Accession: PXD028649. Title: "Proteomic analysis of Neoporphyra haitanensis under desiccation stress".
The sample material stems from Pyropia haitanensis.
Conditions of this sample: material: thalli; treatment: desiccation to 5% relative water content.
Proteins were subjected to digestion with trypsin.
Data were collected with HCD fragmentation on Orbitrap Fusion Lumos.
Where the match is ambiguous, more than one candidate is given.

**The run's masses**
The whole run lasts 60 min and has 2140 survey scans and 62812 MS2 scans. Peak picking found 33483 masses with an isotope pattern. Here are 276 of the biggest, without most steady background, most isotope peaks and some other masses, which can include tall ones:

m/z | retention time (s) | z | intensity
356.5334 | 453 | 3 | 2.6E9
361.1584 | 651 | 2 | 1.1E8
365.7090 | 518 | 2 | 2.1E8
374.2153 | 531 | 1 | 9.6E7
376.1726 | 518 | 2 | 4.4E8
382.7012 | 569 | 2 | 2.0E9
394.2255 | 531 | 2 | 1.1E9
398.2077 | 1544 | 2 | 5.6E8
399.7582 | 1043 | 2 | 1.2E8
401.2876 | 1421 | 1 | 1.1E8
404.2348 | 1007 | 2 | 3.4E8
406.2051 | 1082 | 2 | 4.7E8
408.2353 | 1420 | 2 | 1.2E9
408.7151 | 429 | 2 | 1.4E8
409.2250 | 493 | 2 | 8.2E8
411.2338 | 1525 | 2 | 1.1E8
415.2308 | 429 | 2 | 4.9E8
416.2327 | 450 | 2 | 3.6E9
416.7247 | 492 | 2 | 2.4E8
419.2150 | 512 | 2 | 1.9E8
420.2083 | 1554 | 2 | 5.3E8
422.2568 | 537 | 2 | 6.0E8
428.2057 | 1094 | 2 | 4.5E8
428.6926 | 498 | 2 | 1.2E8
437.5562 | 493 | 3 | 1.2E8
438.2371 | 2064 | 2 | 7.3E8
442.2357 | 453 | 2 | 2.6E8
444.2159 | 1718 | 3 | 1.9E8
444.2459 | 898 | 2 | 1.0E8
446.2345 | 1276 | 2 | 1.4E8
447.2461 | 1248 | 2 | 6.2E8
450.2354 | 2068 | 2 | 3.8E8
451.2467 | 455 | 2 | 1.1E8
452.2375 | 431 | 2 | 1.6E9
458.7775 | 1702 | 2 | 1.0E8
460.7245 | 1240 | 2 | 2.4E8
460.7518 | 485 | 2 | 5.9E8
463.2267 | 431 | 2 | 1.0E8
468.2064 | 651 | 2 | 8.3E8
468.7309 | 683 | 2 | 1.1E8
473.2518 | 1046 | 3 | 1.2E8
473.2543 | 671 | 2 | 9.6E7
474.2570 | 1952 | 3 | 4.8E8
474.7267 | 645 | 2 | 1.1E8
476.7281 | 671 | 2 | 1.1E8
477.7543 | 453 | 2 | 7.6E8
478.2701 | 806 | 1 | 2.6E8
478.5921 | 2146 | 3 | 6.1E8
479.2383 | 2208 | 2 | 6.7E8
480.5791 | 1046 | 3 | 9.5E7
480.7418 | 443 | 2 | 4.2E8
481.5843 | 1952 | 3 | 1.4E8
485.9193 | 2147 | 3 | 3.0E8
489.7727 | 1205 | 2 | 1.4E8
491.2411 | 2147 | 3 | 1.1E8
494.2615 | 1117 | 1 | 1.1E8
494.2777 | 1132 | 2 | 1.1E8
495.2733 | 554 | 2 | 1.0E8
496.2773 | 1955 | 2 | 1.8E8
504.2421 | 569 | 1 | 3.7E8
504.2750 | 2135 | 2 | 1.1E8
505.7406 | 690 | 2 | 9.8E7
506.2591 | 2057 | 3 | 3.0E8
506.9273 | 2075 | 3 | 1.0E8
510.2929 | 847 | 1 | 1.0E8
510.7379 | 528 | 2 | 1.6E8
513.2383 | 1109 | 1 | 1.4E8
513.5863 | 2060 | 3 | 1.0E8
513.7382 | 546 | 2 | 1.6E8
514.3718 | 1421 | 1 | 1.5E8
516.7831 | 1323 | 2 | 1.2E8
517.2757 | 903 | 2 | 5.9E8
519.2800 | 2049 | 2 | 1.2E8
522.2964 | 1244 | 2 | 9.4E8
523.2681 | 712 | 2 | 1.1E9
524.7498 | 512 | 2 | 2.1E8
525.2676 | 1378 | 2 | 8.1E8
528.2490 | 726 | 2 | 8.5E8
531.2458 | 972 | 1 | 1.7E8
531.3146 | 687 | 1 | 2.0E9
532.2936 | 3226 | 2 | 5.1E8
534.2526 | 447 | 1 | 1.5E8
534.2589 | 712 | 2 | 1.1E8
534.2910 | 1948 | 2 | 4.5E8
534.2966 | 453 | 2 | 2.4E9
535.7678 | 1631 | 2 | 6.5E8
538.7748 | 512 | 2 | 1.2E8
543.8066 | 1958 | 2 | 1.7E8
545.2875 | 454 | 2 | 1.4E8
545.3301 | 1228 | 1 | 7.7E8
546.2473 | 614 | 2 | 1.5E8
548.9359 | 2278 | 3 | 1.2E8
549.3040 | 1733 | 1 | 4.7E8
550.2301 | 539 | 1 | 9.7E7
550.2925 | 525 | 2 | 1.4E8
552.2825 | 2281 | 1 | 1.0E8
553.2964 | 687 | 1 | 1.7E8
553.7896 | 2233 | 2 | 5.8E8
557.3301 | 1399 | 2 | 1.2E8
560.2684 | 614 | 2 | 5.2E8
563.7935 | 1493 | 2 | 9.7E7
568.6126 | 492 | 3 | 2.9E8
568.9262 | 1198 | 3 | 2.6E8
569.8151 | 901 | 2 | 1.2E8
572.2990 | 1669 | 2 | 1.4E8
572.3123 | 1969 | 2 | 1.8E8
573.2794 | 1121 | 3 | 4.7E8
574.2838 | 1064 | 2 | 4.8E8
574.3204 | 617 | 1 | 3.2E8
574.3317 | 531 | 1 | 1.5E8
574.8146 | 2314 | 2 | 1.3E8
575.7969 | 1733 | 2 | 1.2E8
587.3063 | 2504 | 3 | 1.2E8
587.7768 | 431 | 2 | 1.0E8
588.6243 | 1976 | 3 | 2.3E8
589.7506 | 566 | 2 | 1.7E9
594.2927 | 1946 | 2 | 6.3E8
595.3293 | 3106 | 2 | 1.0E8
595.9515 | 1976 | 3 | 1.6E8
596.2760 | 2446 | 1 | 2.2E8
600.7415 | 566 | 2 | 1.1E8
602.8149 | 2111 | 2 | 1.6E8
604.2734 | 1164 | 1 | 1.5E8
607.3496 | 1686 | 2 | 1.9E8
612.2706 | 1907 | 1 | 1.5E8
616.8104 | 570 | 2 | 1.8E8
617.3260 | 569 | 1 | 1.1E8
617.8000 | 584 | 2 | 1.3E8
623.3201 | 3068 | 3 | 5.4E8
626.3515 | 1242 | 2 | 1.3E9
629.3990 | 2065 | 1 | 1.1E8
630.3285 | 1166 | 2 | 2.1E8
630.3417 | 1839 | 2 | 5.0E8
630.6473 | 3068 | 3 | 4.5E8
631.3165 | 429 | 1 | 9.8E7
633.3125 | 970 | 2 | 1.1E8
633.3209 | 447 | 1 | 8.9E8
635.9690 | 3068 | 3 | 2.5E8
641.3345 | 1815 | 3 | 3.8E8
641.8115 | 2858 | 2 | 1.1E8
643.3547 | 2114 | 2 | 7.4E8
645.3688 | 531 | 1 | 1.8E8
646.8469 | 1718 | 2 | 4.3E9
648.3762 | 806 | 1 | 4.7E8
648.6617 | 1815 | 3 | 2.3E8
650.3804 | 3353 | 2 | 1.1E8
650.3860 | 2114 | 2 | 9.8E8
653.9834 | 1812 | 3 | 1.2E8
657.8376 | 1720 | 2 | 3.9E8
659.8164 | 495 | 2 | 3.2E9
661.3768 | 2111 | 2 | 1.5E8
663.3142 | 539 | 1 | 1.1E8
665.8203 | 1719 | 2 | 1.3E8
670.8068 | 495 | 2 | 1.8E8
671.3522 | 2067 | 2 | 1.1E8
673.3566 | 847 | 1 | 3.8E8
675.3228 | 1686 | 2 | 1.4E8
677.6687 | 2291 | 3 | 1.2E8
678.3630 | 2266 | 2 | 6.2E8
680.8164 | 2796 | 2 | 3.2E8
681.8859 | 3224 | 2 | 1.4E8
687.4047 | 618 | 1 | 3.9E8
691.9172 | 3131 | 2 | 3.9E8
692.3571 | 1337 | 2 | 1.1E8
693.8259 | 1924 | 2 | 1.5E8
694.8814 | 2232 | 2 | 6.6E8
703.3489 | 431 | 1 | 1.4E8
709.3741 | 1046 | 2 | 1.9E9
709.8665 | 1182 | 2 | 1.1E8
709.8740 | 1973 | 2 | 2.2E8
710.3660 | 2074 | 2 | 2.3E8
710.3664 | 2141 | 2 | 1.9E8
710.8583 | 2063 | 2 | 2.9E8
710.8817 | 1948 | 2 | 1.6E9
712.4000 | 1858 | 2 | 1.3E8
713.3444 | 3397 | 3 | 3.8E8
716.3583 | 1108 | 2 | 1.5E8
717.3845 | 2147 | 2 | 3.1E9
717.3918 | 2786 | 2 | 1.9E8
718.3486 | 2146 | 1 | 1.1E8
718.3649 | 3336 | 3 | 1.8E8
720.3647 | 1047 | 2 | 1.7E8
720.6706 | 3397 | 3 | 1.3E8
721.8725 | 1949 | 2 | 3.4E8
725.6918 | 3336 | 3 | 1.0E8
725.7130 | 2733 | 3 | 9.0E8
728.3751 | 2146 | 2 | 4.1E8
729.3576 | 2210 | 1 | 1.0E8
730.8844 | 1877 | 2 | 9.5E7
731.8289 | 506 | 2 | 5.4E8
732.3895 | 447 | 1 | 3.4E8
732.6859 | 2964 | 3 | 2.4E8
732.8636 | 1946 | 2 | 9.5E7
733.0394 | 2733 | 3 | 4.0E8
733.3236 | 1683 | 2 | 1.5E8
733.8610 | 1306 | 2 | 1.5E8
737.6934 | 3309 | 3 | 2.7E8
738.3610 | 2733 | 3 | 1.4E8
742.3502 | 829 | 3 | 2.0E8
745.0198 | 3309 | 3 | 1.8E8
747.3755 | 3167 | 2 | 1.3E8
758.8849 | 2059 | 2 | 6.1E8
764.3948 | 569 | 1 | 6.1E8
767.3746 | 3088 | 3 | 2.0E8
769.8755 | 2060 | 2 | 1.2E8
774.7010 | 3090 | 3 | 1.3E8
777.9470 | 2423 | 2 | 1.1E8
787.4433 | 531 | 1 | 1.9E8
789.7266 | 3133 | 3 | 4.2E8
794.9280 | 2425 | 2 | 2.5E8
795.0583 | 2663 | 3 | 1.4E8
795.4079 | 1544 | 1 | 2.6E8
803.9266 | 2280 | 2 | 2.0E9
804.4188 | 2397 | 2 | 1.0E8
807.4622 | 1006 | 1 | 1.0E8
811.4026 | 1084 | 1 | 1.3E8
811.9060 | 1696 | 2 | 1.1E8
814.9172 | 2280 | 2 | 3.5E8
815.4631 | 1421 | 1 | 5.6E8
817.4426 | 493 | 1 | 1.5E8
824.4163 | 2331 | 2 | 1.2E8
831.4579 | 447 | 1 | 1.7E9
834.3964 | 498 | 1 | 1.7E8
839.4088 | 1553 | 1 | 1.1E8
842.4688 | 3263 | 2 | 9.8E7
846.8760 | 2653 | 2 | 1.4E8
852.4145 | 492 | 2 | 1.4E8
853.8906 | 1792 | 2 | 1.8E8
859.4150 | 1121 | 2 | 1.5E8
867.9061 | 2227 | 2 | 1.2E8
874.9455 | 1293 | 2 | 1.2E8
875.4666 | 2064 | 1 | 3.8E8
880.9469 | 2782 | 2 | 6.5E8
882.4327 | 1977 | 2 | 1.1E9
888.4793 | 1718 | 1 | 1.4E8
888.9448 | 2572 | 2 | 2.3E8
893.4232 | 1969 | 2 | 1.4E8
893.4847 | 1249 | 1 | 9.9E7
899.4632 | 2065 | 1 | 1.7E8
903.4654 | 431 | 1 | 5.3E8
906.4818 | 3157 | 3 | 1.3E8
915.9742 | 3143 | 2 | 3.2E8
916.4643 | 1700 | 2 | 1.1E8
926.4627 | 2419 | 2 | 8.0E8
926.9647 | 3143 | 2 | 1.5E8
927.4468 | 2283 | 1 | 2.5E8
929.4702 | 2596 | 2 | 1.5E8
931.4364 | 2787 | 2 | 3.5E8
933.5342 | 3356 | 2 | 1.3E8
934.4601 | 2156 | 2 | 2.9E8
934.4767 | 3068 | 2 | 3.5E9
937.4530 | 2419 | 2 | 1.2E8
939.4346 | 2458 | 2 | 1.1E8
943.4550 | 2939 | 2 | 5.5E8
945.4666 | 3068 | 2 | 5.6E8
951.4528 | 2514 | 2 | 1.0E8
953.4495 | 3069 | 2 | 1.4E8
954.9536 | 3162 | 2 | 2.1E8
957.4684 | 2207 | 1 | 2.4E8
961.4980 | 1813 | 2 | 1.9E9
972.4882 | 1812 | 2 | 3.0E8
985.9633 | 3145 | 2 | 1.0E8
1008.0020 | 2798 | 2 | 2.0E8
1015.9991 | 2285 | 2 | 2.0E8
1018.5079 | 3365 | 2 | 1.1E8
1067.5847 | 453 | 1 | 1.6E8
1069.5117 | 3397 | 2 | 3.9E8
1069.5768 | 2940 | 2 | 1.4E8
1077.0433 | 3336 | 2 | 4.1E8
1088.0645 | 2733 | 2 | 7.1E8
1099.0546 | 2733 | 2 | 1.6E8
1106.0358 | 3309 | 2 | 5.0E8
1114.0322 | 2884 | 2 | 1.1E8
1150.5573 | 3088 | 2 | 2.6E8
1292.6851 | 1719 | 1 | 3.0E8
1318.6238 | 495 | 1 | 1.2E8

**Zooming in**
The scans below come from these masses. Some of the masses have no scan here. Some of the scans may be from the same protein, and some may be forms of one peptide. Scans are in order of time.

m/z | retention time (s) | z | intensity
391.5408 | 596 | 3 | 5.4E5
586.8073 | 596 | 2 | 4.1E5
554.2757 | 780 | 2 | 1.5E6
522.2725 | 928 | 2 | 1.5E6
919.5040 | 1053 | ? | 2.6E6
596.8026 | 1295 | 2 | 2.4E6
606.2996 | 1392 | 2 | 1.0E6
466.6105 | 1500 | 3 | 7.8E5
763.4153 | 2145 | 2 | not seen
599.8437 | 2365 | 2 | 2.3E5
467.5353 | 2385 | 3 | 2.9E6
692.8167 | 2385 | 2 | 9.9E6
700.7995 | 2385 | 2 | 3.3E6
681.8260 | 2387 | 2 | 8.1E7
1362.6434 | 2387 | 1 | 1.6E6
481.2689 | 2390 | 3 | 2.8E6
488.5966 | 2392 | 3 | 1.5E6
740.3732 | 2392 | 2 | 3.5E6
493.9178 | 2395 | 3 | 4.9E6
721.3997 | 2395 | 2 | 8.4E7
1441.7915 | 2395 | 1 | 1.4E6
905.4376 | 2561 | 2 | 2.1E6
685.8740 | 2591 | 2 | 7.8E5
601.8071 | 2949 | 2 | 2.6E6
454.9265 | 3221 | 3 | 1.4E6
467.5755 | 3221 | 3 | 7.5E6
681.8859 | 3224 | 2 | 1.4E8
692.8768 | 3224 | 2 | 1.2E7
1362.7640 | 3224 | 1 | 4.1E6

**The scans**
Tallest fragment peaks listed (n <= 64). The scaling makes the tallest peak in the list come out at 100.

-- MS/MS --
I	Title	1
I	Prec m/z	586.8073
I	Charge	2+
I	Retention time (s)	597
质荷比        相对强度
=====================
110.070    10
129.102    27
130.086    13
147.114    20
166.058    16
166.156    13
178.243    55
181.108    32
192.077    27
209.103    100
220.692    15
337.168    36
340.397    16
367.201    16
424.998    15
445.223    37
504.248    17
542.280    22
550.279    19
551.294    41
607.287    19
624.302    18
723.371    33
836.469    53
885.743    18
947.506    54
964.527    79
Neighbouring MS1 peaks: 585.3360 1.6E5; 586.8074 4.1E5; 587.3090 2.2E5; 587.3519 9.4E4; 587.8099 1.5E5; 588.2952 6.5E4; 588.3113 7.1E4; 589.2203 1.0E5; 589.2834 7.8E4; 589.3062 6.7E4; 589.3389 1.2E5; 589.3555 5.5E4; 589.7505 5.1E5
Interpretation: AHQLVQEGYK, probability 0.99
Identified fragments: 147.114 is y(1) +K; 367.201 is y(3) +GY; 624.302 is y(5) +QE; 723.371 is y(6) +V; 836.469 is y(7) +L; 964.527 is y(8) +Q; 551.294 is y(9)++ +H; 209.103 is b(2) +AH; 337.168 is b(3) +Q; 129.102 is y(1)-H2O; 130.086 is y(1)-NH3; 607.287 is y(5)-NH3; 947.506 is y(8)-NH3; 542.280 is y(9)-H2O++; 181.108 is a(2); 110.070 is immonium H

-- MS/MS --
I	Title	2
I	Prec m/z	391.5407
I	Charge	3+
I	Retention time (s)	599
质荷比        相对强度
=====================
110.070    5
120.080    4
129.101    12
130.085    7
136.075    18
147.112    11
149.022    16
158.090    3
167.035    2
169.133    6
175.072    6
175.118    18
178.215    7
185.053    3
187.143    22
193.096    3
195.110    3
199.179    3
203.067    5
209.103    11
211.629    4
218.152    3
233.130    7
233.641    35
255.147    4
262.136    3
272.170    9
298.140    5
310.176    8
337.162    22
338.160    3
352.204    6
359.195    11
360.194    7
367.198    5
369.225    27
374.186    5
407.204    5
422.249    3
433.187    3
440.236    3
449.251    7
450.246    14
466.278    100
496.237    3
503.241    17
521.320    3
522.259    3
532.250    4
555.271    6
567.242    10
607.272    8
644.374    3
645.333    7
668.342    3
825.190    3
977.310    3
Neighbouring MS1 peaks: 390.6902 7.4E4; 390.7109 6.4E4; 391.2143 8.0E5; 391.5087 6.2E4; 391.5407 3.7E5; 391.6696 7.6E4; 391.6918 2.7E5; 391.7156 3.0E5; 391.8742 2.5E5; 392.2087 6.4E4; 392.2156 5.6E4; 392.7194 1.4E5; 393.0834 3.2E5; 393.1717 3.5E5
The same neutral mass as scan 1, in a different charge state and at about the same time. Recurring here: scan 1's b(2), b(3), y(1) and y(3).
Interpretation: AHQLVQEGYK, probability 0.99
Identified fragments: 147.112 is y(1) +K; 310.176 is y(2) +Y; 367.198 is y(3) +G; 496.237 is y(4) +E; 209.103 is b(2) +AH; 337.162 is b(3) +Q; 450.246 is b(4) +L; 129.101 is y(1)-H2O; 130.085 is y(1)-NH3; 607.272 is y(5)-NH3; 422.249 is a(4); 110.070 is immonium H; 136.075 is immonium Y

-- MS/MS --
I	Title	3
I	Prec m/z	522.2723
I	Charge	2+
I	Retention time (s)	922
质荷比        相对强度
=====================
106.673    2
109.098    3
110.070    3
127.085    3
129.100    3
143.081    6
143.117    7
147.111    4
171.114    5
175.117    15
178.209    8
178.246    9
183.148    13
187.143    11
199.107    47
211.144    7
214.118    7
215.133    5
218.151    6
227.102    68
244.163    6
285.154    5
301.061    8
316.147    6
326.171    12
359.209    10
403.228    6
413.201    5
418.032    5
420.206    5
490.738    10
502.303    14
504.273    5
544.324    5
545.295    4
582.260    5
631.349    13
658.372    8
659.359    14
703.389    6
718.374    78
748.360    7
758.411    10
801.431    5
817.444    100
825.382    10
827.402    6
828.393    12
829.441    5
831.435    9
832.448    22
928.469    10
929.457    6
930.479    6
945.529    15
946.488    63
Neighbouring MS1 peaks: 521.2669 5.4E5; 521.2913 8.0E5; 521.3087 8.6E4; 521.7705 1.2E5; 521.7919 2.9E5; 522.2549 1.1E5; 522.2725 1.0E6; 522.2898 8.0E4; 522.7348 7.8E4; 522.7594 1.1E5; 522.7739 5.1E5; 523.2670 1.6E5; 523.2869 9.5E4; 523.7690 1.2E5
Interpretation: PEVSEVVER, probability 0.99
Identified fragments: 175.117 is y(1) +R; 403.228 is y(3) +VE; 502.303 is y(4) +V; 631.349 is y(5) +E; 718.374 is y(6) +S; 817.444 is y(7) +V; 946.488 is y(8) +E; 227.102 is b(2) +PE; 326.171 is b(3) +V; 413.201 is b(4) +S; 928.469 is y(8)-H2O; 929.457 is y(8)-NH3; 199.107 is a(2)

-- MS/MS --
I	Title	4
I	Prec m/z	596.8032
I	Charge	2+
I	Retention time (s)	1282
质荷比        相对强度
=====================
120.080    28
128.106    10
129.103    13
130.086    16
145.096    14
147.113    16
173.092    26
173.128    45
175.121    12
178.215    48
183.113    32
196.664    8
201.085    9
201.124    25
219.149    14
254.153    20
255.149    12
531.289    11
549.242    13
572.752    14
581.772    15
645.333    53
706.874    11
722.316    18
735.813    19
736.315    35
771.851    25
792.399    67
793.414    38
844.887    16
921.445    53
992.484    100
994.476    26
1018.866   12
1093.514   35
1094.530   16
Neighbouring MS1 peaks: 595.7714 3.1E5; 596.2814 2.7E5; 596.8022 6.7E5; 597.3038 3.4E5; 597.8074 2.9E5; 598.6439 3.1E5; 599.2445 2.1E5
Interpretation: VTAEFNEINR, probability 0.99
Identified fragments: 175.121 is y(1) +R; 531.289 is y(4) +EIN; 645.333 is y(5) +N; 792.399 is y(6) +F; 921.445 is y(7) +E; 992.484 is y(8) +A; 201.124 is b(2) +VT; 183.113 is b(2)-H2O; 254.153 is b(3)-H2O; 173.128 is a(2); 145.096 is internal-TA-CO; 173.092 is internal-TA; 120.080 is immonium F

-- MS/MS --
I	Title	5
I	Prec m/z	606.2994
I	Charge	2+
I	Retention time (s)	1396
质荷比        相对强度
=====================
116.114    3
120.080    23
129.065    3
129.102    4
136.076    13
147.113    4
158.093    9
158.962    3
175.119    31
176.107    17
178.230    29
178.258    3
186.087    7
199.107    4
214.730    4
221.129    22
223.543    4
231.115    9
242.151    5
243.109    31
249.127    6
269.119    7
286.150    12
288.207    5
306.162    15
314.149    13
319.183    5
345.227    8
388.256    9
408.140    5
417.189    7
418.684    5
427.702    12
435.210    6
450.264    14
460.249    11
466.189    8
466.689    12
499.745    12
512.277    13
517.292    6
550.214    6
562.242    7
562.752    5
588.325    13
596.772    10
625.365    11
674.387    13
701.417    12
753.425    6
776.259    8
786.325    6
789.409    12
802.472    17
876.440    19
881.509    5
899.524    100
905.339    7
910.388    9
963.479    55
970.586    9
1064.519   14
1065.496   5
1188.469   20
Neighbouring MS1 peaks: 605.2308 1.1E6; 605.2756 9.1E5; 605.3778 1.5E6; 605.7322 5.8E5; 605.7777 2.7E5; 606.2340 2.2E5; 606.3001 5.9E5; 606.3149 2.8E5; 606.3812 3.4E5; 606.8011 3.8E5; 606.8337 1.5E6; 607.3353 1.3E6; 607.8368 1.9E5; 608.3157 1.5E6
Interpretation: FTSSDTLDAVR, probability 0.99
Identified fragments: 175.119 is y(1) +R; 345.227 is y(3) +AV; 460.249 is y(4) +D; 674.387 is y(6) +TL; 789.409 is y(7) +D; 876.440 is y(8) +S; 963.479 is y(9) +S; 1064.519 is y(10) +T; 249.127 is b(2) +FT; 158.093 is y(1)-NH3; 231.115 is b(2)-H2O; 221.129 is a(2); 120.080 is immonium F
Probable second peptide in the scan: GANAPTLAEIQK, charge 2, m/z 606.83; its peaks: 129.065 is b(2); 147.113 is y(1); 243.109 is b(3); 314.149 is b(4); 388.256 is y(3); 701.417 is y(6); 802.472 is y(7); 899.524 is y(8)

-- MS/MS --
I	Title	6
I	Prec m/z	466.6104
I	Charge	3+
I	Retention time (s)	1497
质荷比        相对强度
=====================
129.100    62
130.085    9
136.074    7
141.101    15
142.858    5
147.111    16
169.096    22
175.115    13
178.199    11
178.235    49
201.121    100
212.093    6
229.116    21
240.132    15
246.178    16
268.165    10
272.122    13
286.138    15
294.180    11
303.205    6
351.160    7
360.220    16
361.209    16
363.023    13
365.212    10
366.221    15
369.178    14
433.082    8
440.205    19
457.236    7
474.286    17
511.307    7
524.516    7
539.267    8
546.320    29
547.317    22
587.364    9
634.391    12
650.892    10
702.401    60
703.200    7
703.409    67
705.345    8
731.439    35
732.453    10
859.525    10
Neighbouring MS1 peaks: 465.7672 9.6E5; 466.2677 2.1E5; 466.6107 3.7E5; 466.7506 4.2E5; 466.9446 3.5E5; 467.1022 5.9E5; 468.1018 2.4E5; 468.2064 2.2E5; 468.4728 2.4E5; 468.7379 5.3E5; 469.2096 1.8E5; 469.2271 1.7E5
Interpretation: PAAEAVKPAVVAFK, probability 0.99
Identified fragments: 147.111 is y(1) +K; 294.180 is y(2) +F; 365.212 is y(3) +A; 634.391 is y(6) +AVV; 731.439 is y(7) +P; 366.221 is y(7)++; 859.525 is y(8) +K; 650.892 is y(13)++; 169.096 is b(2) +PA; 240.132 is b(3) +A; 369.178 is b(4) +E; 440.205 is b(5) +A; 539.267 is b(6) +V; 129.100 is y(1)-H2O; 130.085 is y(1)-NH3; 546.320 is y(5)-NH3; 351.160 is b(4)-H2O; 141.101 is a(2); 268.165 is internal-PAV; 272.122 is internal-AAE

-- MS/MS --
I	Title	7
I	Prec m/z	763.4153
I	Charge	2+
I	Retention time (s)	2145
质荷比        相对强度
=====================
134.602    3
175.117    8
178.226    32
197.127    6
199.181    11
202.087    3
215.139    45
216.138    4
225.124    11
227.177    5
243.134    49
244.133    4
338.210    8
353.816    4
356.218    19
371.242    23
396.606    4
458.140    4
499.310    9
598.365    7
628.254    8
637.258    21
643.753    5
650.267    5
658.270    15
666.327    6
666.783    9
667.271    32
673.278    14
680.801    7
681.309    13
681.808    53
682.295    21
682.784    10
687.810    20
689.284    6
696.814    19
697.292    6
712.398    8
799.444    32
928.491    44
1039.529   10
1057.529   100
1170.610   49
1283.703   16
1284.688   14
Interpretation: ELLIEESNVQPVR, probability 0.99
Identified fragments: 175.117 is y(1) +R; 371.242 is y(3) +PV; 598.365 is y(5) +VQ; 712.398 is y(6) +N; 799.444 is y(7) +S; 928.491 is y(8) +E; 1057.529 is y(9) +E; 1170.610 is y(10) +I; 1283.703 is y(11) +L; 243.134 is b(2) +EL; 356.218 is b(3) +L; 1039.529 is y(9)-H2O; 225.124 is b(2)-H2O; 338.210 is b(3)-H2O; 215.139 is a(2); 197.127 is internal-PV; 199.181 is internal-LL-CO; 227.177 is internal-LL

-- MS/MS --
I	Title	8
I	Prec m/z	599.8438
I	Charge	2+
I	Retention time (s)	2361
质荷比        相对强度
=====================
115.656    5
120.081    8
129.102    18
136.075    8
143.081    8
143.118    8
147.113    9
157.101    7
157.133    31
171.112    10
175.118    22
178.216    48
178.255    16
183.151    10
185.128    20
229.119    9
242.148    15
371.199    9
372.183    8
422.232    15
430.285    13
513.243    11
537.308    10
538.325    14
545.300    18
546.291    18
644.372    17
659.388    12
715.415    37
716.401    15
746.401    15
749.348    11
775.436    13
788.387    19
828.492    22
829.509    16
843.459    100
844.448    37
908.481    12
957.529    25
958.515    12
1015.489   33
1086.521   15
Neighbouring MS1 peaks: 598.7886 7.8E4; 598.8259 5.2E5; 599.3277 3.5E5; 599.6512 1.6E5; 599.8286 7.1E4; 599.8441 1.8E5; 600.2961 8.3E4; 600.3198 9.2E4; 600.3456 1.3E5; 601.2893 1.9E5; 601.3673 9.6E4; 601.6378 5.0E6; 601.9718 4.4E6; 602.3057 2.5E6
Interpretation: AAVELAVDVVGR, probability 0.99
Identified fragments: 175.118 is y(1) +R; 430.285 is y(4) +VVG; 545.300 is y(5) +D; 644.372 is y(6) +V; 715.415 is y(7) +A; 828.492 is y(8) +L; 957.529 is y(9) +E; 143.081 is b(2) +AA; 242.148 is b(3) +V; 371.199 is b(4) +E; 537.308 is b(6)-H2O

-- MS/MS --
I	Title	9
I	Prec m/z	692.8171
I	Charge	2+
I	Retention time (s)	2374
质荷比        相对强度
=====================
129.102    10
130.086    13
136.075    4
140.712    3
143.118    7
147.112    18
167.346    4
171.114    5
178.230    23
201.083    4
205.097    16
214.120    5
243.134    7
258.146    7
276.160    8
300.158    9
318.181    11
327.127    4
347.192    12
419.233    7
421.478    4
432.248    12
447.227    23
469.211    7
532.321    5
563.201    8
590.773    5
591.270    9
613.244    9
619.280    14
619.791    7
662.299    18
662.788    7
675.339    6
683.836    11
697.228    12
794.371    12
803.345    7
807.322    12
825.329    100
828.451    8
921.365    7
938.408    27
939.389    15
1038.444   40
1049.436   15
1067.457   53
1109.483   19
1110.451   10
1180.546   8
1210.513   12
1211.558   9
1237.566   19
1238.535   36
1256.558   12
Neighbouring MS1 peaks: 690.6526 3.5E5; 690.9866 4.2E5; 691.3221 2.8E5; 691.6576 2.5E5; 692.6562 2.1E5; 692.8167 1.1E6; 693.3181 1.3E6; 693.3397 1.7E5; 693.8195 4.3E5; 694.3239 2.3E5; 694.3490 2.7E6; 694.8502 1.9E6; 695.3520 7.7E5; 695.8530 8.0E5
Interpretation: FGIEIPDEDAEK, carrying a sodium ion in place of a proton (+21.982 Da) at an undetermined site, probability 0.90
Identified fragments: 147.112 is y(1) +K; 276.160 is y(2) +E; 347.192 is y(3) +A; 591.270 is y(5) +ED; 825.329 is y(7) +PD(na); 938.408 is y(8) +I; 1067.457 is y(9) +E; 1180.546 is y(10) +I; 590.773 is y(10)++; 1237.566 is y(11) +G; 619.280 is y(11)++; 205.097 is b(2) +FG; 318.181 is b(3) +I; 447.227 is b(4) +E; 794.371 is b(7) +IPD(na); 1038.444 is b(9) +ED; 1109.483 is b(10) +A; 1238.535 is b(11) +E; 129.102 is y(1)-H2O; 130.086 is y(1)-NH3; 258.146 is y(2)-H2O; 807.322 is y(7)-H2O; 921.365 is y(8)-NH3; 1049.436 is y(9)-H2O; 419.233 is a(4); 143.118 is internal-GI-CO; 171.114 is internal-GI; 243.134 is internal-IE; 300.158 is internal-GIE

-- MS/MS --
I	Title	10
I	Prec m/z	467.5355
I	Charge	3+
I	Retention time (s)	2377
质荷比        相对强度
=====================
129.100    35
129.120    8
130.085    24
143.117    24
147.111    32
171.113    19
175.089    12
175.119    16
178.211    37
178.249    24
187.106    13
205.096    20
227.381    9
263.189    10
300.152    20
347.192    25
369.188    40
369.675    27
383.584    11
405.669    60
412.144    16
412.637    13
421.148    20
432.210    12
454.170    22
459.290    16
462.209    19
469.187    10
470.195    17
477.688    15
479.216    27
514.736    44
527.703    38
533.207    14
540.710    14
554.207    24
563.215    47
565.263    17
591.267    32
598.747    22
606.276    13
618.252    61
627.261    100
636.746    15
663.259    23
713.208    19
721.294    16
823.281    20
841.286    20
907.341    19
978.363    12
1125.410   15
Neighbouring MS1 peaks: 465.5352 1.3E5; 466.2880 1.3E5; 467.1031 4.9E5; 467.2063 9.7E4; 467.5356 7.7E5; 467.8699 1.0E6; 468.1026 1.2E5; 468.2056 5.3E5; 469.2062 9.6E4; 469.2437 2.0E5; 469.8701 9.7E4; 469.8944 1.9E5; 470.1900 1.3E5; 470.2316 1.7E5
Compared with scan 9, the neutral mass is about 15.97 Da heavier. The peaks in common include that scan's b(2), y(1), y(3) and y(5). Moved by the same mass, divided by the ion's charge: scan 9's y(7) to 841.286, y(10)++ to 598.747, y(11)++ to 627.261.
Interpretation: FGIEIPDEDAEK, carrying a calcium ion in place of two protons (+37.947 Da) at an undetermined site, probability 0.90
Identified fragments: 147.111 is y(1) +K; 347.192 is y(3) +AE; 591.267 is y(5) +ED; 841.286 is y(7) +PD(ca); 421.148 is y(7)++; 477.688 is y(8)++ +I; 598.747 is y(10)++ +IE; 627.261 is y(11)++ +G; 205.096 is b(2) +FG; 129.100 is y(1)-H2O; 130.085 is y(1)-NH3; 823.281 is y(7)-H2O; 412.144 is y(7)-H2O++; 412.637 is y(7)-NH3++; 533.207 is y(9)-H2O++; 618.252 is y(11)-H2O++; 300.152 is internal-GIE

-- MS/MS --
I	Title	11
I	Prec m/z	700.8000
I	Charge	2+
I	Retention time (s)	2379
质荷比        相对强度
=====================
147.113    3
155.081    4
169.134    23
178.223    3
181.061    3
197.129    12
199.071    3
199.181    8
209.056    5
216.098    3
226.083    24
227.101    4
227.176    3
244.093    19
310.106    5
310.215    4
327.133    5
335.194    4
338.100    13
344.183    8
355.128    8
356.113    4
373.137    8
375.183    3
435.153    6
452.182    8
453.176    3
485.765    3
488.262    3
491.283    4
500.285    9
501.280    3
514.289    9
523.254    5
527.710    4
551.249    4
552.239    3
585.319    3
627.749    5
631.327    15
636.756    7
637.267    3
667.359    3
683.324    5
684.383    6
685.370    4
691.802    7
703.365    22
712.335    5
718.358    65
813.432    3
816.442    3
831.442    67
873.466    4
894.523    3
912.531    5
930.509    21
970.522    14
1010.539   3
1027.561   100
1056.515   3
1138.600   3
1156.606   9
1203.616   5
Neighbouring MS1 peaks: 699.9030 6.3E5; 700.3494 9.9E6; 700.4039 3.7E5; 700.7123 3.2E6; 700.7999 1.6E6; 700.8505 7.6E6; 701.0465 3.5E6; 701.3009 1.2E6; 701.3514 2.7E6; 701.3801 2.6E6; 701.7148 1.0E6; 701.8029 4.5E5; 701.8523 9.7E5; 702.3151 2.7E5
Interpretation: not identified

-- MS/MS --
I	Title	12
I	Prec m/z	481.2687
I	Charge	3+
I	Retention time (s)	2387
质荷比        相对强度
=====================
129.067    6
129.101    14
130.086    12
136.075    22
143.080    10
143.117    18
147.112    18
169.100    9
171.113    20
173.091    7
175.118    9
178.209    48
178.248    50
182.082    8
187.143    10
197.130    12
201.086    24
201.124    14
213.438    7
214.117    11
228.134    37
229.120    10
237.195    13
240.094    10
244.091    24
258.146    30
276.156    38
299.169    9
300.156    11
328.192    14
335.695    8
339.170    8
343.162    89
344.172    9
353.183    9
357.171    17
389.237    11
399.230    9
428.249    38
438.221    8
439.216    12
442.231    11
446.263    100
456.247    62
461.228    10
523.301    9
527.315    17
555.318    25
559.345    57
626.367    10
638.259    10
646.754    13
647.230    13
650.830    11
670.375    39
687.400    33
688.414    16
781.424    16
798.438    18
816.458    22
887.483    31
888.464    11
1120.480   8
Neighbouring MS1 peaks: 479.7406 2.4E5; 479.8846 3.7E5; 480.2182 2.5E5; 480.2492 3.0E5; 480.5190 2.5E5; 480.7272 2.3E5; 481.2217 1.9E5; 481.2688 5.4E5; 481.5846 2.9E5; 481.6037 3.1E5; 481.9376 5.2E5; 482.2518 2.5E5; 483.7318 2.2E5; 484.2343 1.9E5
Interpretation: VQDIVAEQLGIEK, probability 0.99
Identified fragments: 147.112 is y(1) +K; 276.156 is y(2) +E; 389.237 is y(3) +I; 446.263 is y(4) +G; 559.345 is y(5) +L; 687.400 is y(6) +Q; 816.458 is y(7) +E; 887.483 is y(8) +A; 228.134 is b(2) +VQ; 343.162 is b(3) +D; 456.247 is b(4) +I; 555.318 is b(5) +V; 129.101 is y(1)-H2O; 130.086 is y(1)-NH3; 258.146 is y(2)-H2O; 428.249 is y(4)-H2O; 670.375 is y(6)-NH3; 335.695 is y(6)-NH3++; 798.438 is y(7)-H2O; 439.216 is b(4)-NH3; 143.117 is internal-VA-CO; 171.113 is internal-VA; 173.091 is internal-AE-CO; 201.086 is internal-AE; 201.124 is internal-DI-CO; 229.120 is internal-DI; 244.091 is internal-QD; 300.156 is internal-VAE; 442.231 is internal-AEQL

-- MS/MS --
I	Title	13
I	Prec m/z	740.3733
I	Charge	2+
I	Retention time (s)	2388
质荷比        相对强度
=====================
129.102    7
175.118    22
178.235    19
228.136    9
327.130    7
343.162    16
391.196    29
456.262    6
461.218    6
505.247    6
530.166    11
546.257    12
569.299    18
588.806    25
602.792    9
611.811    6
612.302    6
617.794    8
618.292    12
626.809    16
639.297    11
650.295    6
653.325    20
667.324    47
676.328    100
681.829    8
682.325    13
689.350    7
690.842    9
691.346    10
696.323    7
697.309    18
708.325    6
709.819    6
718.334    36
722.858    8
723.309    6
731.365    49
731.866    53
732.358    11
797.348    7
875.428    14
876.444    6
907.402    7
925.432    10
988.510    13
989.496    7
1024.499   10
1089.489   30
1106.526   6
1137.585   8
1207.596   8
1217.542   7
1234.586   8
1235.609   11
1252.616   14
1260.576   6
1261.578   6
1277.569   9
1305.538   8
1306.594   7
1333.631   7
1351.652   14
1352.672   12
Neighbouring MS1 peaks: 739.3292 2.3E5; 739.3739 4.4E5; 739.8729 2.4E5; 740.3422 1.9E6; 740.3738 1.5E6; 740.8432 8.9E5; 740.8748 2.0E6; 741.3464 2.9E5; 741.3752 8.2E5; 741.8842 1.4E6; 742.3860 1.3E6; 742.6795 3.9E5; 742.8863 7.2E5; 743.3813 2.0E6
Against scan 12, this peptide measures about 37.95 Da heavier. Recurring here: that scan's b(2) and b(3). Moved by the same mass: that scan's y(8) to 925.432.
Interpretation: VQDIVAEQLGIEK + a calcium ion in place of two protons (+37.947 Da) (site open), probability 0.90
Identified fragments: 925.432 is y(8); 1024.499 is y(9) +V; 1137.585 is y(10) +I; 569.299 is y(10)++; 1252.616 is y(11) +D; 626.809 is y(11)++; 690.842 is y(12)++ +Q; 228.136 is b(2) +VQ; 343.162 is b(3) +D; 1333.631 is b(12); 129.102 is y(1)-H2O; 1234.586 is y(11)-H2O; 617.794 is y(11)-H2O++; 618.292 is y(11)-NH3++; 681.829 is y(12)-H2O++; 682.325 is y(12)-NH3++; 731.365 is precursor-H2O++; 731.866 is precursor-NH3++; 691.346 is y(12)++ 13C

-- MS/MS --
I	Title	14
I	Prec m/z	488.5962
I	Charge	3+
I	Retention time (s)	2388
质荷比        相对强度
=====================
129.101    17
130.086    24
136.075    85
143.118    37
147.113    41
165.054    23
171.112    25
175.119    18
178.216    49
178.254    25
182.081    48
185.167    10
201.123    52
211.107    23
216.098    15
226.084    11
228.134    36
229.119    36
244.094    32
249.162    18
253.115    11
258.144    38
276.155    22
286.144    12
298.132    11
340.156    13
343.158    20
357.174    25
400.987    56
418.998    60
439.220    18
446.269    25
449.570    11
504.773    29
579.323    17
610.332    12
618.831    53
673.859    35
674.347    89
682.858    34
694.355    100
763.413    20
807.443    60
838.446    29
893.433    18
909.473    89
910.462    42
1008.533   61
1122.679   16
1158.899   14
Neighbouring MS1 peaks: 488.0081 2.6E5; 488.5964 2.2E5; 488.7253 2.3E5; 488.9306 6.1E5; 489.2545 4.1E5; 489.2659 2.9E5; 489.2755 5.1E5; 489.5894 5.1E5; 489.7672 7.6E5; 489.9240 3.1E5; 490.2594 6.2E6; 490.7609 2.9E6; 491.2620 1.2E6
Compared with scan 12, the neutral mass is about 21.98 Da heavier. Shared peaks include that scan's b(2), b(3), y(1), y(2) and y(4). Moved by the same mass: scan 12's y(8) to 909.473.
Interpretation: VQDIVAEQLGIEK with a sodium ion in place of a proton (+21.982 Da) (unlocalised), probability 0.90
Identified fragments: 147.113 is y(1) +K; 276.155 is y(2) +E; 446.269 is y(4) +GI; 909.473 is y(8); 1008.533 is y(9) +V; 504.773 is y(9)++; 618.831 is y(11)++ +DI; 682.858 is y(12)++ +Q; 228.134 is b(2) +VQ; 343.158 is b(3) +D; 129.101 is y(1)-H2O; 130.086 is y(1)-NH3; 258.144 is y(2)-H2O; 673.859 is y(12)-H2O++; 674.347 is y(12)-NH3++; 211.107 is b(2)-NH3; 439.220 is b(4)-NH3; 357.174 is internal-QDI

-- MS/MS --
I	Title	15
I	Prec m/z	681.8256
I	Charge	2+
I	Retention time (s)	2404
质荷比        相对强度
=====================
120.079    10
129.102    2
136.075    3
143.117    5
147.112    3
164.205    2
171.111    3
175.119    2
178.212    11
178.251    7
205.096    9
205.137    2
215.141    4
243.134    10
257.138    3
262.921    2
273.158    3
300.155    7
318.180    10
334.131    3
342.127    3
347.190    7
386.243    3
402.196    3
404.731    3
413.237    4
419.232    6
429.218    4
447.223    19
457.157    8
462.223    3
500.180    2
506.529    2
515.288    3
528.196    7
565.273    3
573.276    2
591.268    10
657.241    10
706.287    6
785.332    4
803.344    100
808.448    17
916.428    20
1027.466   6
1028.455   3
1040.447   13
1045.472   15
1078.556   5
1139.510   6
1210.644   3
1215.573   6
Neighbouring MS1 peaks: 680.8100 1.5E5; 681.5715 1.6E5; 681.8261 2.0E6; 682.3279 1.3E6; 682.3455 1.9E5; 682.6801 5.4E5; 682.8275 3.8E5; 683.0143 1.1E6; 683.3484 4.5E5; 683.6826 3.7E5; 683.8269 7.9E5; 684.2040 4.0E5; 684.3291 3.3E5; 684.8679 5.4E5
Against scan 9, the neutral mass is about 21.98 Da lighter. Shared peaks include scan 9's b(2), b(3), b(4), y(1), y(3) and y(5). Shifted by that mass: that scan's y(7) to 803.344, y(8) to 916.428, y(9) to 1045.472, y(11) to 1215.573.
Interpretation: FGIEIPDEDAEK, probability 0.99
Identified fragments: 147.112 is y(1) +K; 347.190 is y(3) +AE; 462.223 is y(4) +D; 591.268 is y(5) +E; 706.287 is y(6) +D; 803.344 is y(7) +P; 916.428 is y(8) +I; 1045.472 is y(9) +E; 1215.573 is y(11) +GI; 205.096 is b(2) +FG; 318.180 is b(3) +I; 447.223 is b(4) +E; 129.102 is y(1)-H2O; 785.332 is y(7)-H2O; 1027.466 is y(9)-H2O; 1028.455 is y(9)-NH3; 429.218 is b(4)-H2O; 419.232 is a(4); 143.117 is internal-GI-CO; 171.111 is internal-GI; 215.141 is internal-IE-CO; 243.134 is internal-IE; 300.155 is internal-GIE; 342.127 is internal-PDE; 413.237 is internal-GIEI; 457.157 is internal-PDED; 528.196 is internal-PDEDA; 120.079 is immonium F

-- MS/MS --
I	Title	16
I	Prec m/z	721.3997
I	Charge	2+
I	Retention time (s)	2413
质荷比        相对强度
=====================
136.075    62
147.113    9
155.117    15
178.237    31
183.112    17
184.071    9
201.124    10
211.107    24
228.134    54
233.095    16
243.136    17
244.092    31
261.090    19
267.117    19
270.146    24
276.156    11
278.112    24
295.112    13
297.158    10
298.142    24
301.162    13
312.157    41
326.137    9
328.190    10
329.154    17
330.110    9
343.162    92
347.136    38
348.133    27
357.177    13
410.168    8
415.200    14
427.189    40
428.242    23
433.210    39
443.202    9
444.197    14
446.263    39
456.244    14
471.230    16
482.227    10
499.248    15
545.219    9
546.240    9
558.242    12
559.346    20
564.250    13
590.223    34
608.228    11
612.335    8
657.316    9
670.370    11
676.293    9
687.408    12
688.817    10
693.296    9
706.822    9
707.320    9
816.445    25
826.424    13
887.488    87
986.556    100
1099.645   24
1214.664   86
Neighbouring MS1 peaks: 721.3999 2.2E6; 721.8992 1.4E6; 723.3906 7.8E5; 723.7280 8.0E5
Same neutral mass as scan 12, at another charge and at about the same time. The peaks in common include that scan's b(4), y(1), y(2), y(4), y(5), y(6), y(7) and y(8).
Interpretation: VQDIVAEQLGIEK, probability 0.99
Identified fragments: 147.113 is y(1) +K; 276.156 is y(2) +E; 446.263 is y(4) +GI; 559.346 is y(5) +L; 687.408 is y(6) +Q; 816.445 is y(7) +E; 887.488 is y(8) +A; 986.556 is y(9) +V; 1099.645 is y(10) +I; 1214.664 is y(11) +D; 228.134 is b(2) +VQ; 343.162 is b(3) +D; 456.244 is b(4) +I; 670.370 is y(6)-NH3; 211.107 is b(2)-NH3; 326.137 is b(3)-NH3; 243.136 is internal-IE; 244.092 is internal-QD; 328.190 is internal-DIV; 357.177 is internal-QDI

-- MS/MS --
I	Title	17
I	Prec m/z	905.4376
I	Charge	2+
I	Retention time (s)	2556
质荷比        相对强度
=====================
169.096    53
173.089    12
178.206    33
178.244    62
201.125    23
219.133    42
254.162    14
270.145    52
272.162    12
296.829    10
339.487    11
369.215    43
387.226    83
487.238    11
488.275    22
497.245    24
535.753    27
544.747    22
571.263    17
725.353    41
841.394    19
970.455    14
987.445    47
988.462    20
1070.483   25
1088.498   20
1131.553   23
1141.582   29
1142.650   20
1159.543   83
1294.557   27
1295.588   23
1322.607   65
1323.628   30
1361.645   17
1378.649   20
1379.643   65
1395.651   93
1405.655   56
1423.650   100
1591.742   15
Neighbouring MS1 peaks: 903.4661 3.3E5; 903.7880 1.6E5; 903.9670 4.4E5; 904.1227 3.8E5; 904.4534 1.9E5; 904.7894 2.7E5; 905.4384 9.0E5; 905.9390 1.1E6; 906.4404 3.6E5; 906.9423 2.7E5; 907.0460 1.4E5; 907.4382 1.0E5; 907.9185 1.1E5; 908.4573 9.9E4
Interpretation: RPAGDLDFDTAYTPATV, probability 0.99
Identified fragments: 219.133 is y(2) +TV; 387.226 is y(4) +PA; 488.275 is y(5) +T; 254.162 is b(2) +RP; 497.245 is b(5) +AGD; 725.353 is b(7) +LD; 987.445 is b(9) +FD; 1088.498 is b(10) +T; 544.747 is b(10)++; 1159.543 is b(11) +A; 1322.607 is b(12) +Y; 1423.650 is b(13) +T; 1591.742 is b(15) +PA; 201.125 is y(2)-H2O; 272.162 is y(3)-H2O; 369.215 is y(4)-H2O; 1070.483 is b(10)-H2O; 535.753 is b(10)-H2O++; 571.263 is b(11)-H2O++; 1405.655 is b(13)-H2O; 1395.651 is a(13); 169.096 is internal-PA; 270.145 is internal-TPA

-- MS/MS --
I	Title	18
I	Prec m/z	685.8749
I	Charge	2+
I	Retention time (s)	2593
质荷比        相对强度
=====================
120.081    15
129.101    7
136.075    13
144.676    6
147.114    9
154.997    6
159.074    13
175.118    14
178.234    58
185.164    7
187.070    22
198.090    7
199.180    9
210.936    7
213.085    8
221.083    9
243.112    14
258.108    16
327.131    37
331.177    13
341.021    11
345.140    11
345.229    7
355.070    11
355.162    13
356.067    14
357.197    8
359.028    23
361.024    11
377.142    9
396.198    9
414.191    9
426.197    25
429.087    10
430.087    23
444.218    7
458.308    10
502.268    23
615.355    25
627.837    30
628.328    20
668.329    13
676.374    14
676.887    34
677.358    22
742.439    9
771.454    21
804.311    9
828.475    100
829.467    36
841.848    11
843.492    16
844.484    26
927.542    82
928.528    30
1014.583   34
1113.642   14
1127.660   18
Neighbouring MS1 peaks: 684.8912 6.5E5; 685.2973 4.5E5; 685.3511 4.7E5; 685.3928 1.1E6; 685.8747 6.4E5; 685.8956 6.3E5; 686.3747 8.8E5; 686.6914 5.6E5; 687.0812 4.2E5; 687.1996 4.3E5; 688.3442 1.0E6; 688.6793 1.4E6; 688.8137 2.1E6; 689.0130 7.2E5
Interpretation: DAASVVGGVLGGAAAR, probability 0.99
Identified fragments: 175.118 is y(1) +R; 502.268 is y(6); 615.355 is y(7) +L; 771.454 is y(9) +GV; 828.475 is y(10) +G; 927.542 is y(11) +V; 1113.642 is y(13) +SV; 187.070 is b(2) +DA; 258.108 is b(3) +A; 345.140 is b(4) +S; 327.131 is b(4)-H2O; 426.197 is b(5)-H2O; 159.074 is a(2); 677.358 is precursor-NH3++

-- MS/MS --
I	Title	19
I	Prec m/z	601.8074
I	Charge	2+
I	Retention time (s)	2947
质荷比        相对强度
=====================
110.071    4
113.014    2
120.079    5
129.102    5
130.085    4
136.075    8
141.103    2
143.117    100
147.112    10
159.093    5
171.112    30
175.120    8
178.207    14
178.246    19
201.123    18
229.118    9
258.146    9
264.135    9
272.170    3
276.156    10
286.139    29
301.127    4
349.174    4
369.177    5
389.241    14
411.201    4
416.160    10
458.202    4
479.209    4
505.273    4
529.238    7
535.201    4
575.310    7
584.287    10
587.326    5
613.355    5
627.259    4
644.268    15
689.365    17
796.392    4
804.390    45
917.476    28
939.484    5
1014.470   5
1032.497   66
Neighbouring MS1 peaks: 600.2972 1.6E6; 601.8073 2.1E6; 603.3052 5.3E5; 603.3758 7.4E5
Interpretation: GLDLDNWIEK, probability 0.99
Identified fragments: 147.112 is y(1) +K; 276.156 is y(2) +E; 389.241 is y(3) +I; 575.310 is y(4) +W; 689.365 is y(5) +N; 804.390 is y(6) +D; 917.476 is y(7) +L; 1032.497 is y(8) +D; 171.112 is b(2) +GL; 286.139 is b(3) +D; 129.102 is y(1)-H2O; 130.085 is y(1)-NH3; 1014.470 is y(8)-H2O; 143.117 is a(2); 258.146 is a(3); 201.123 is internal-LD-CO; 229.118 is internal-LD; 301.127 is internal-NW; 416.160 is internal-DNW; 529.238 is internal-LDNW; 159.093 is immonium W

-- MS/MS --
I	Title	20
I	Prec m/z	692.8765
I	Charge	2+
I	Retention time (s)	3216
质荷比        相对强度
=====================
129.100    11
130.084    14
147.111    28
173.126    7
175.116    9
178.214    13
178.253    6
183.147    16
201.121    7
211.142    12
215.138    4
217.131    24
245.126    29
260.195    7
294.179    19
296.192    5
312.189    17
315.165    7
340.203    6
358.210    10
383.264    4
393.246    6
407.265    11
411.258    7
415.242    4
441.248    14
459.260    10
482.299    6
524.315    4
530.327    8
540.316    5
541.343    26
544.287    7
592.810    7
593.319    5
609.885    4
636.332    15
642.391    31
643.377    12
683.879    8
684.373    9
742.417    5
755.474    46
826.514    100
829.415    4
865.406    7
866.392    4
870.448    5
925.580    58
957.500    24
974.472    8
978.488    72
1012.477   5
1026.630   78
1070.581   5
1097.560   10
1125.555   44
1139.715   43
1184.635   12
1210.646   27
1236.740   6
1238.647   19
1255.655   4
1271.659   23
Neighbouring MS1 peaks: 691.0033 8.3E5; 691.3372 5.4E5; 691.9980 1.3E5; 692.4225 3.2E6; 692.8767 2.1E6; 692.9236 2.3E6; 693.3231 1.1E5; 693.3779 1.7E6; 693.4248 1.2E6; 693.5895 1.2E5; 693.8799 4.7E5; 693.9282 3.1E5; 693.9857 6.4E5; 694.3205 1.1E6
Interpretation: ISNLSQVVDFIK + a sodium ion in place of a proton (+21.982 Da) (site open), probability 0.90
Identified fragments: 147.111 is y(1) +K; 260.195 is y(2) +I; 407.265 is y(3) +F; 957.500 is y(8); 1070.581 is y(9) +L; 1184.635 is y(10) +N; 592.810 is y(10)++; 1271.659 is y(11) +S; 636.332 is y(11)++; 201.121 is b(2) +IS; 315.165 is b(3) +N; 742.417 is b(7); 978.488 is b(9) +VD(na); 1125.555 is b(10) +F; 1238.647 is b(11) +I; 130.084 is y(1)-NH3; 173.126 is a(2); 1097.560 is a(10); 1210.646 is a(11); 683.879 is precursor-H2O++; 684.373 is precursor-NH3++

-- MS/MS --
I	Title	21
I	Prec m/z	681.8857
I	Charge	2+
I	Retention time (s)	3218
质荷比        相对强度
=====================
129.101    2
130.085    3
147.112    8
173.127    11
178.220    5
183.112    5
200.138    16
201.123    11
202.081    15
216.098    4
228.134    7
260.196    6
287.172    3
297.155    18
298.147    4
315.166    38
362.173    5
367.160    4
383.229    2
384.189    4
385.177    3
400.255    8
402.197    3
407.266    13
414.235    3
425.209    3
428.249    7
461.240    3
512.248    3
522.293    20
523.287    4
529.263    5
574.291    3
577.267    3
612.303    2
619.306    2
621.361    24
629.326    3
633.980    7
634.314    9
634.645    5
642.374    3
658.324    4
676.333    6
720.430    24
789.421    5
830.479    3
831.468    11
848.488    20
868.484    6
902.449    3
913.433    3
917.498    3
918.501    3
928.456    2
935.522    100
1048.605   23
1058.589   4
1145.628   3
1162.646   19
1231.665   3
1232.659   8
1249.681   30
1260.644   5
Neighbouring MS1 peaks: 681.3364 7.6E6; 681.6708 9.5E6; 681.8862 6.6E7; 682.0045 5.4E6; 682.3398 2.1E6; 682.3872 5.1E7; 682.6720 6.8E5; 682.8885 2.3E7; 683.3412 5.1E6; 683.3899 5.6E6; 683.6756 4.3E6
Against scan 20, the neutral mass is about 21.98 Da lighter. Shared peaks include scan 20's b(2), b(3), y(1), y(2) and y(3). Moved by the same mass: scan 20's y(8) to 935.522, y(9) to 1048.605, y(10) to 1162.646, y(11) to 1249.681.
Interpretation: ISNLSQVVDFIK, probability 0.99
Identified fragments: 147.112 is y(1) +K; 260.196 is y(2) +I; 407.266 is y(3) +F; 522.293 is y(4) +D; 621.361 is y(5) +V; 720.430 is y(6) +V; 848.488 is y(7) +Q; 935.522 is y(8) +S; 1048.605 is y(9) +L; 1162.646 is y(10) +N; 1249.681 is y(11) +S; 201.123 is b(2) +IS; 315.166 is b(3) +N; 428.249 is b(4) +L; 129.101 is y(1)-H2O; 130.085 is y(1)-NH3; 830.479 is y(7)-H2O; 831.468 is y(7)-NH3; 918.501 is y(8)-NH3; 1145.628 is y(10)-NH3; 1231.665 is y(11)-H2O; 1232.659 is y(11)-NH3; 183.112 is b(2)-H2O; 297.155 is b(3)-H2O; 173.127 is a(2); 287.172 is a(3); 400.255 is a(4); 200.138 is internal-NL-CO; 202.081 is internal-SN; 216.098 is internal-SQ; 228.134 is internal-NL; 362.173 is internal-VDF; 402.197 is internal-SNLS; 414.235 is internal-SQVV; 461.240 is internal-VVDF

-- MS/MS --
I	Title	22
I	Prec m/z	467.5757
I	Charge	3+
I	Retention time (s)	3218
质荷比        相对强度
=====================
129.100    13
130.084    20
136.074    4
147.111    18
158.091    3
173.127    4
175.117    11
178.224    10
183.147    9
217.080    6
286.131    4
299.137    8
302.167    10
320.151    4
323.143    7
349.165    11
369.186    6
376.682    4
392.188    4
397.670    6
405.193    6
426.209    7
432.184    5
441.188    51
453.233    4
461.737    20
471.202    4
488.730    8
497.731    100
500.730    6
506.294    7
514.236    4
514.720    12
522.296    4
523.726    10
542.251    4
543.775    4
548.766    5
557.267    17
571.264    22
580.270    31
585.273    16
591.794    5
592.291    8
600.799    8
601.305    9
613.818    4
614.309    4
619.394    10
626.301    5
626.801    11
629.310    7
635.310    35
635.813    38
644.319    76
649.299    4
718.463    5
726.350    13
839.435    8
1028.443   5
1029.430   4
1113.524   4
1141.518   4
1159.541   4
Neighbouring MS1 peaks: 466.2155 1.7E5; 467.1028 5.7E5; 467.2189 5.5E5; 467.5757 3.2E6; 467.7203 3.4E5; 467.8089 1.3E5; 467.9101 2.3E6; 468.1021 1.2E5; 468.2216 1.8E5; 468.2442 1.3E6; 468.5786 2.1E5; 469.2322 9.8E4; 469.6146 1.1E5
Interpretation: no confident match

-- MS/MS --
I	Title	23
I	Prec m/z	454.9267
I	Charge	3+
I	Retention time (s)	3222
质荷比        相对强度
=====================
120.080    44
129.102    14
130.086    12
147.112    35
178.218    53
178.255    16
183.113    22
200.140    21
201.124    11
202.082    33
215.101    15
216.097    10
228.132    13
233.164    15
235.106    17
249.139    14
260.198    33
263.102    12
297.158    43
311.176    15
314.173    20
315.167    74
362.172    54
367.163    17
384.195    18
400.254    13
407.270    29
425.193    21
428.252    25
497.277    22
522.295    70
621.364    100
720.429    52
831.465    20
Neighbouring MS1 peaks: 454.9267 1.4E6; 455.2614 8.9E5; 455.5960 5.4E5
Same neutral mass as scan 21, in a different charge state and at about the same time. The peaks in common include that scan's b(3), b(4), y(1), y(2), y(3), y(4), y(5) and y(6).
Interpretation: ISNLSQVVDFIK, probability 0.99
Identified fragments: 147.112 is y(1) +K; 260.198 is y(2) +I; 407.270 is y(3) +F; 522.295 is y(4) +D; 621.364 is y(5) +V; 720.429 is y(6) +V; 201.124 is b(2) +IS; 315.167 is b(3) +N; 428.252 is b(4) +L; 129.102 is y(1)-H2O; 130.086 is y(1)-NH3; 831.465 is y(7)-NH3; 183.113 is b(2)-H2O; 297.158 is b(3)-H2O; 497.277 is b(5)-H2O; 400.254 is a(4); 202.082 is internal-SN; 215.101 is internal-VD; 216.097 is internal-SQ; 235.106 is internal-DF-CO; 263.102 is internal-DF; 314.173 is internal-VVD; 362.172 is internal-VDF; 120.080 is immonium F

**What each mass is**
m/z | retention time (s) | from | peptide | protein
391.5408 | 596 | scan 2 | AHQLVQEGYK | Uncharacterized protein (A0ACC3BZM5)
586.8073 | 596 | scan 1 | AHQLVQEGYK | Uncharacterized protein (A0ACC3BZM5)
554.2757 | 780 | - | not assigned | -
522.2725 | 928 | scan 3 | PEVSEVVER | Uncharacterized protein (A0ACC3BW47)
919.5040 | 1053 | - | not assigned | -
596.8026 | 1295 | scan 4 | VTAEFNEINR | Uncharacterized protein (A0ACC3BZM5)
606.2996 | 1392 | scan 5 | FTSSDTLDAVR | Uncharacterized protein (A0ACC3BW26)
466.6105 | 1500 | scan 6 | PAAEAVKPAVVAFK | Uncharacterized protein (A0ACC3BKQ5)
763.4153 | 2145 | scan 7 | ELLIEESNVQPVR | Uncharacterized protein (A0ACC3BZM5)
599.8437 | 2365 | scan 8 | AAVELAVDVVGR | Uncharacterized protein (A0ACC3BKQ5)
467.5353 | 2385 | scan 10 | FGIEIPDEDAEK and a calcium ion in place of two protons (+37.947 Da), position not fixed by the fragments | acpP
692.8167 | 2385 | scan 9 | FGIEIPDEDAEK and a sodium ion in place of a proton (+21.982 Da), position not fixed by the fragments | acpP
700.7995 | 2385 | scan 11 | not assigned | -
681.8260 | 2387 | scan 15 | FGIEIPDEDAEK | acpP
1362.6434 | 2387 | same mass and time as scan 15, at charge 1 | FGIEIPDEDAEK | acpP
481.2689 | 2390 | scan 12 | VQDIVAEQLGIEK | acpP
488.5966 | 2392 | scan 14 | VQDIVAEQLGIEK, carrying a sodium ion in place of a proton (+21.982 Da) at an undetermined site | acpP
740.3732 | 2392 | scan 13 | VQDIVAEQLGIEK + a calcium ion in place of two protons (+37.947 Da) (site open) | acpP
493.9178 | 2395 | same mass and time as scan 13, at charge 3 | VQDIVAEQLGIEK + a calcium ion in place of two protons (+37.947 Da) (site open) | acpP
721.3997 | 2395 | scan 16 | VQDIVAEQLGIEK | acpP
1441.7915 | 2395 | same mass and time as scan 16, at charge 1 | VQDIVAEQLGIEK | acpP
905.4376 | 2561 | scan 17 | RPAGDLDFDTAYTPATV | Uncharacterized protein (A0ACC3BW47)
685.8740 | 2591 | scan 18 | DAASVVGGVLGGAAAR | Uncharacterized protein (A0ACC3BKQ5)
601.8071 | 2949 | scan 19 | GLDLDNWIEK | Uncharacterized protein (A0ACC3BZM5)
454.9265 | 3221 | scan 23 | ISNLSQVVDFIK | acpP
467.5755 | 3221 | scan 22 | not assigned | -
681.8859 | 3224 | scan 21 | ISNLSQVVDFIK | acpP
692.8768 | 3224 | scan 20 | ISNLSQVVDFIK plus a sodium ion in place of a proton (+21.982 Da), site not determined | acpP
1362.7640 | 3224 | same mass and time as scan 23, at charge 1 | ISNLSQVVDFIK | acpP

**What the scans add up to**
- Scans 1, 2, 4, 7 and 19: 4 peptides of Uncharacterized protein (I4F81_005572, A0ACC3BZM5, Pyropia yezoensis). These scans cover residues 2-11, 32-44, 180-189 and 196-205 of its 267 residues.
- Scans 3 and 17: 2 peptides of Uncharacterized protein (I4F81_004694, A0ACC3BW47, Pyropia yezoensis). These scans cover residues 140-148 and 252-268 of its 268 residues.
- Scans 6, 8 and 18: 3 peptides of Uncharacterized protein (I4F81_001002, A0ACC3BKQ5, Pyropia yezoensis). These scans cover residues 23-48 and 257-272 of its 366 residues.
- Scans 9, 10, 12, 13, 14, 15, 16, 20, 21 and 23: 3 peptides of Acyl carrier protein (acpP, M9PQY1, Pyropia haitanensis). These scans cover residues 10-22 and 53-76 of its 84 residues.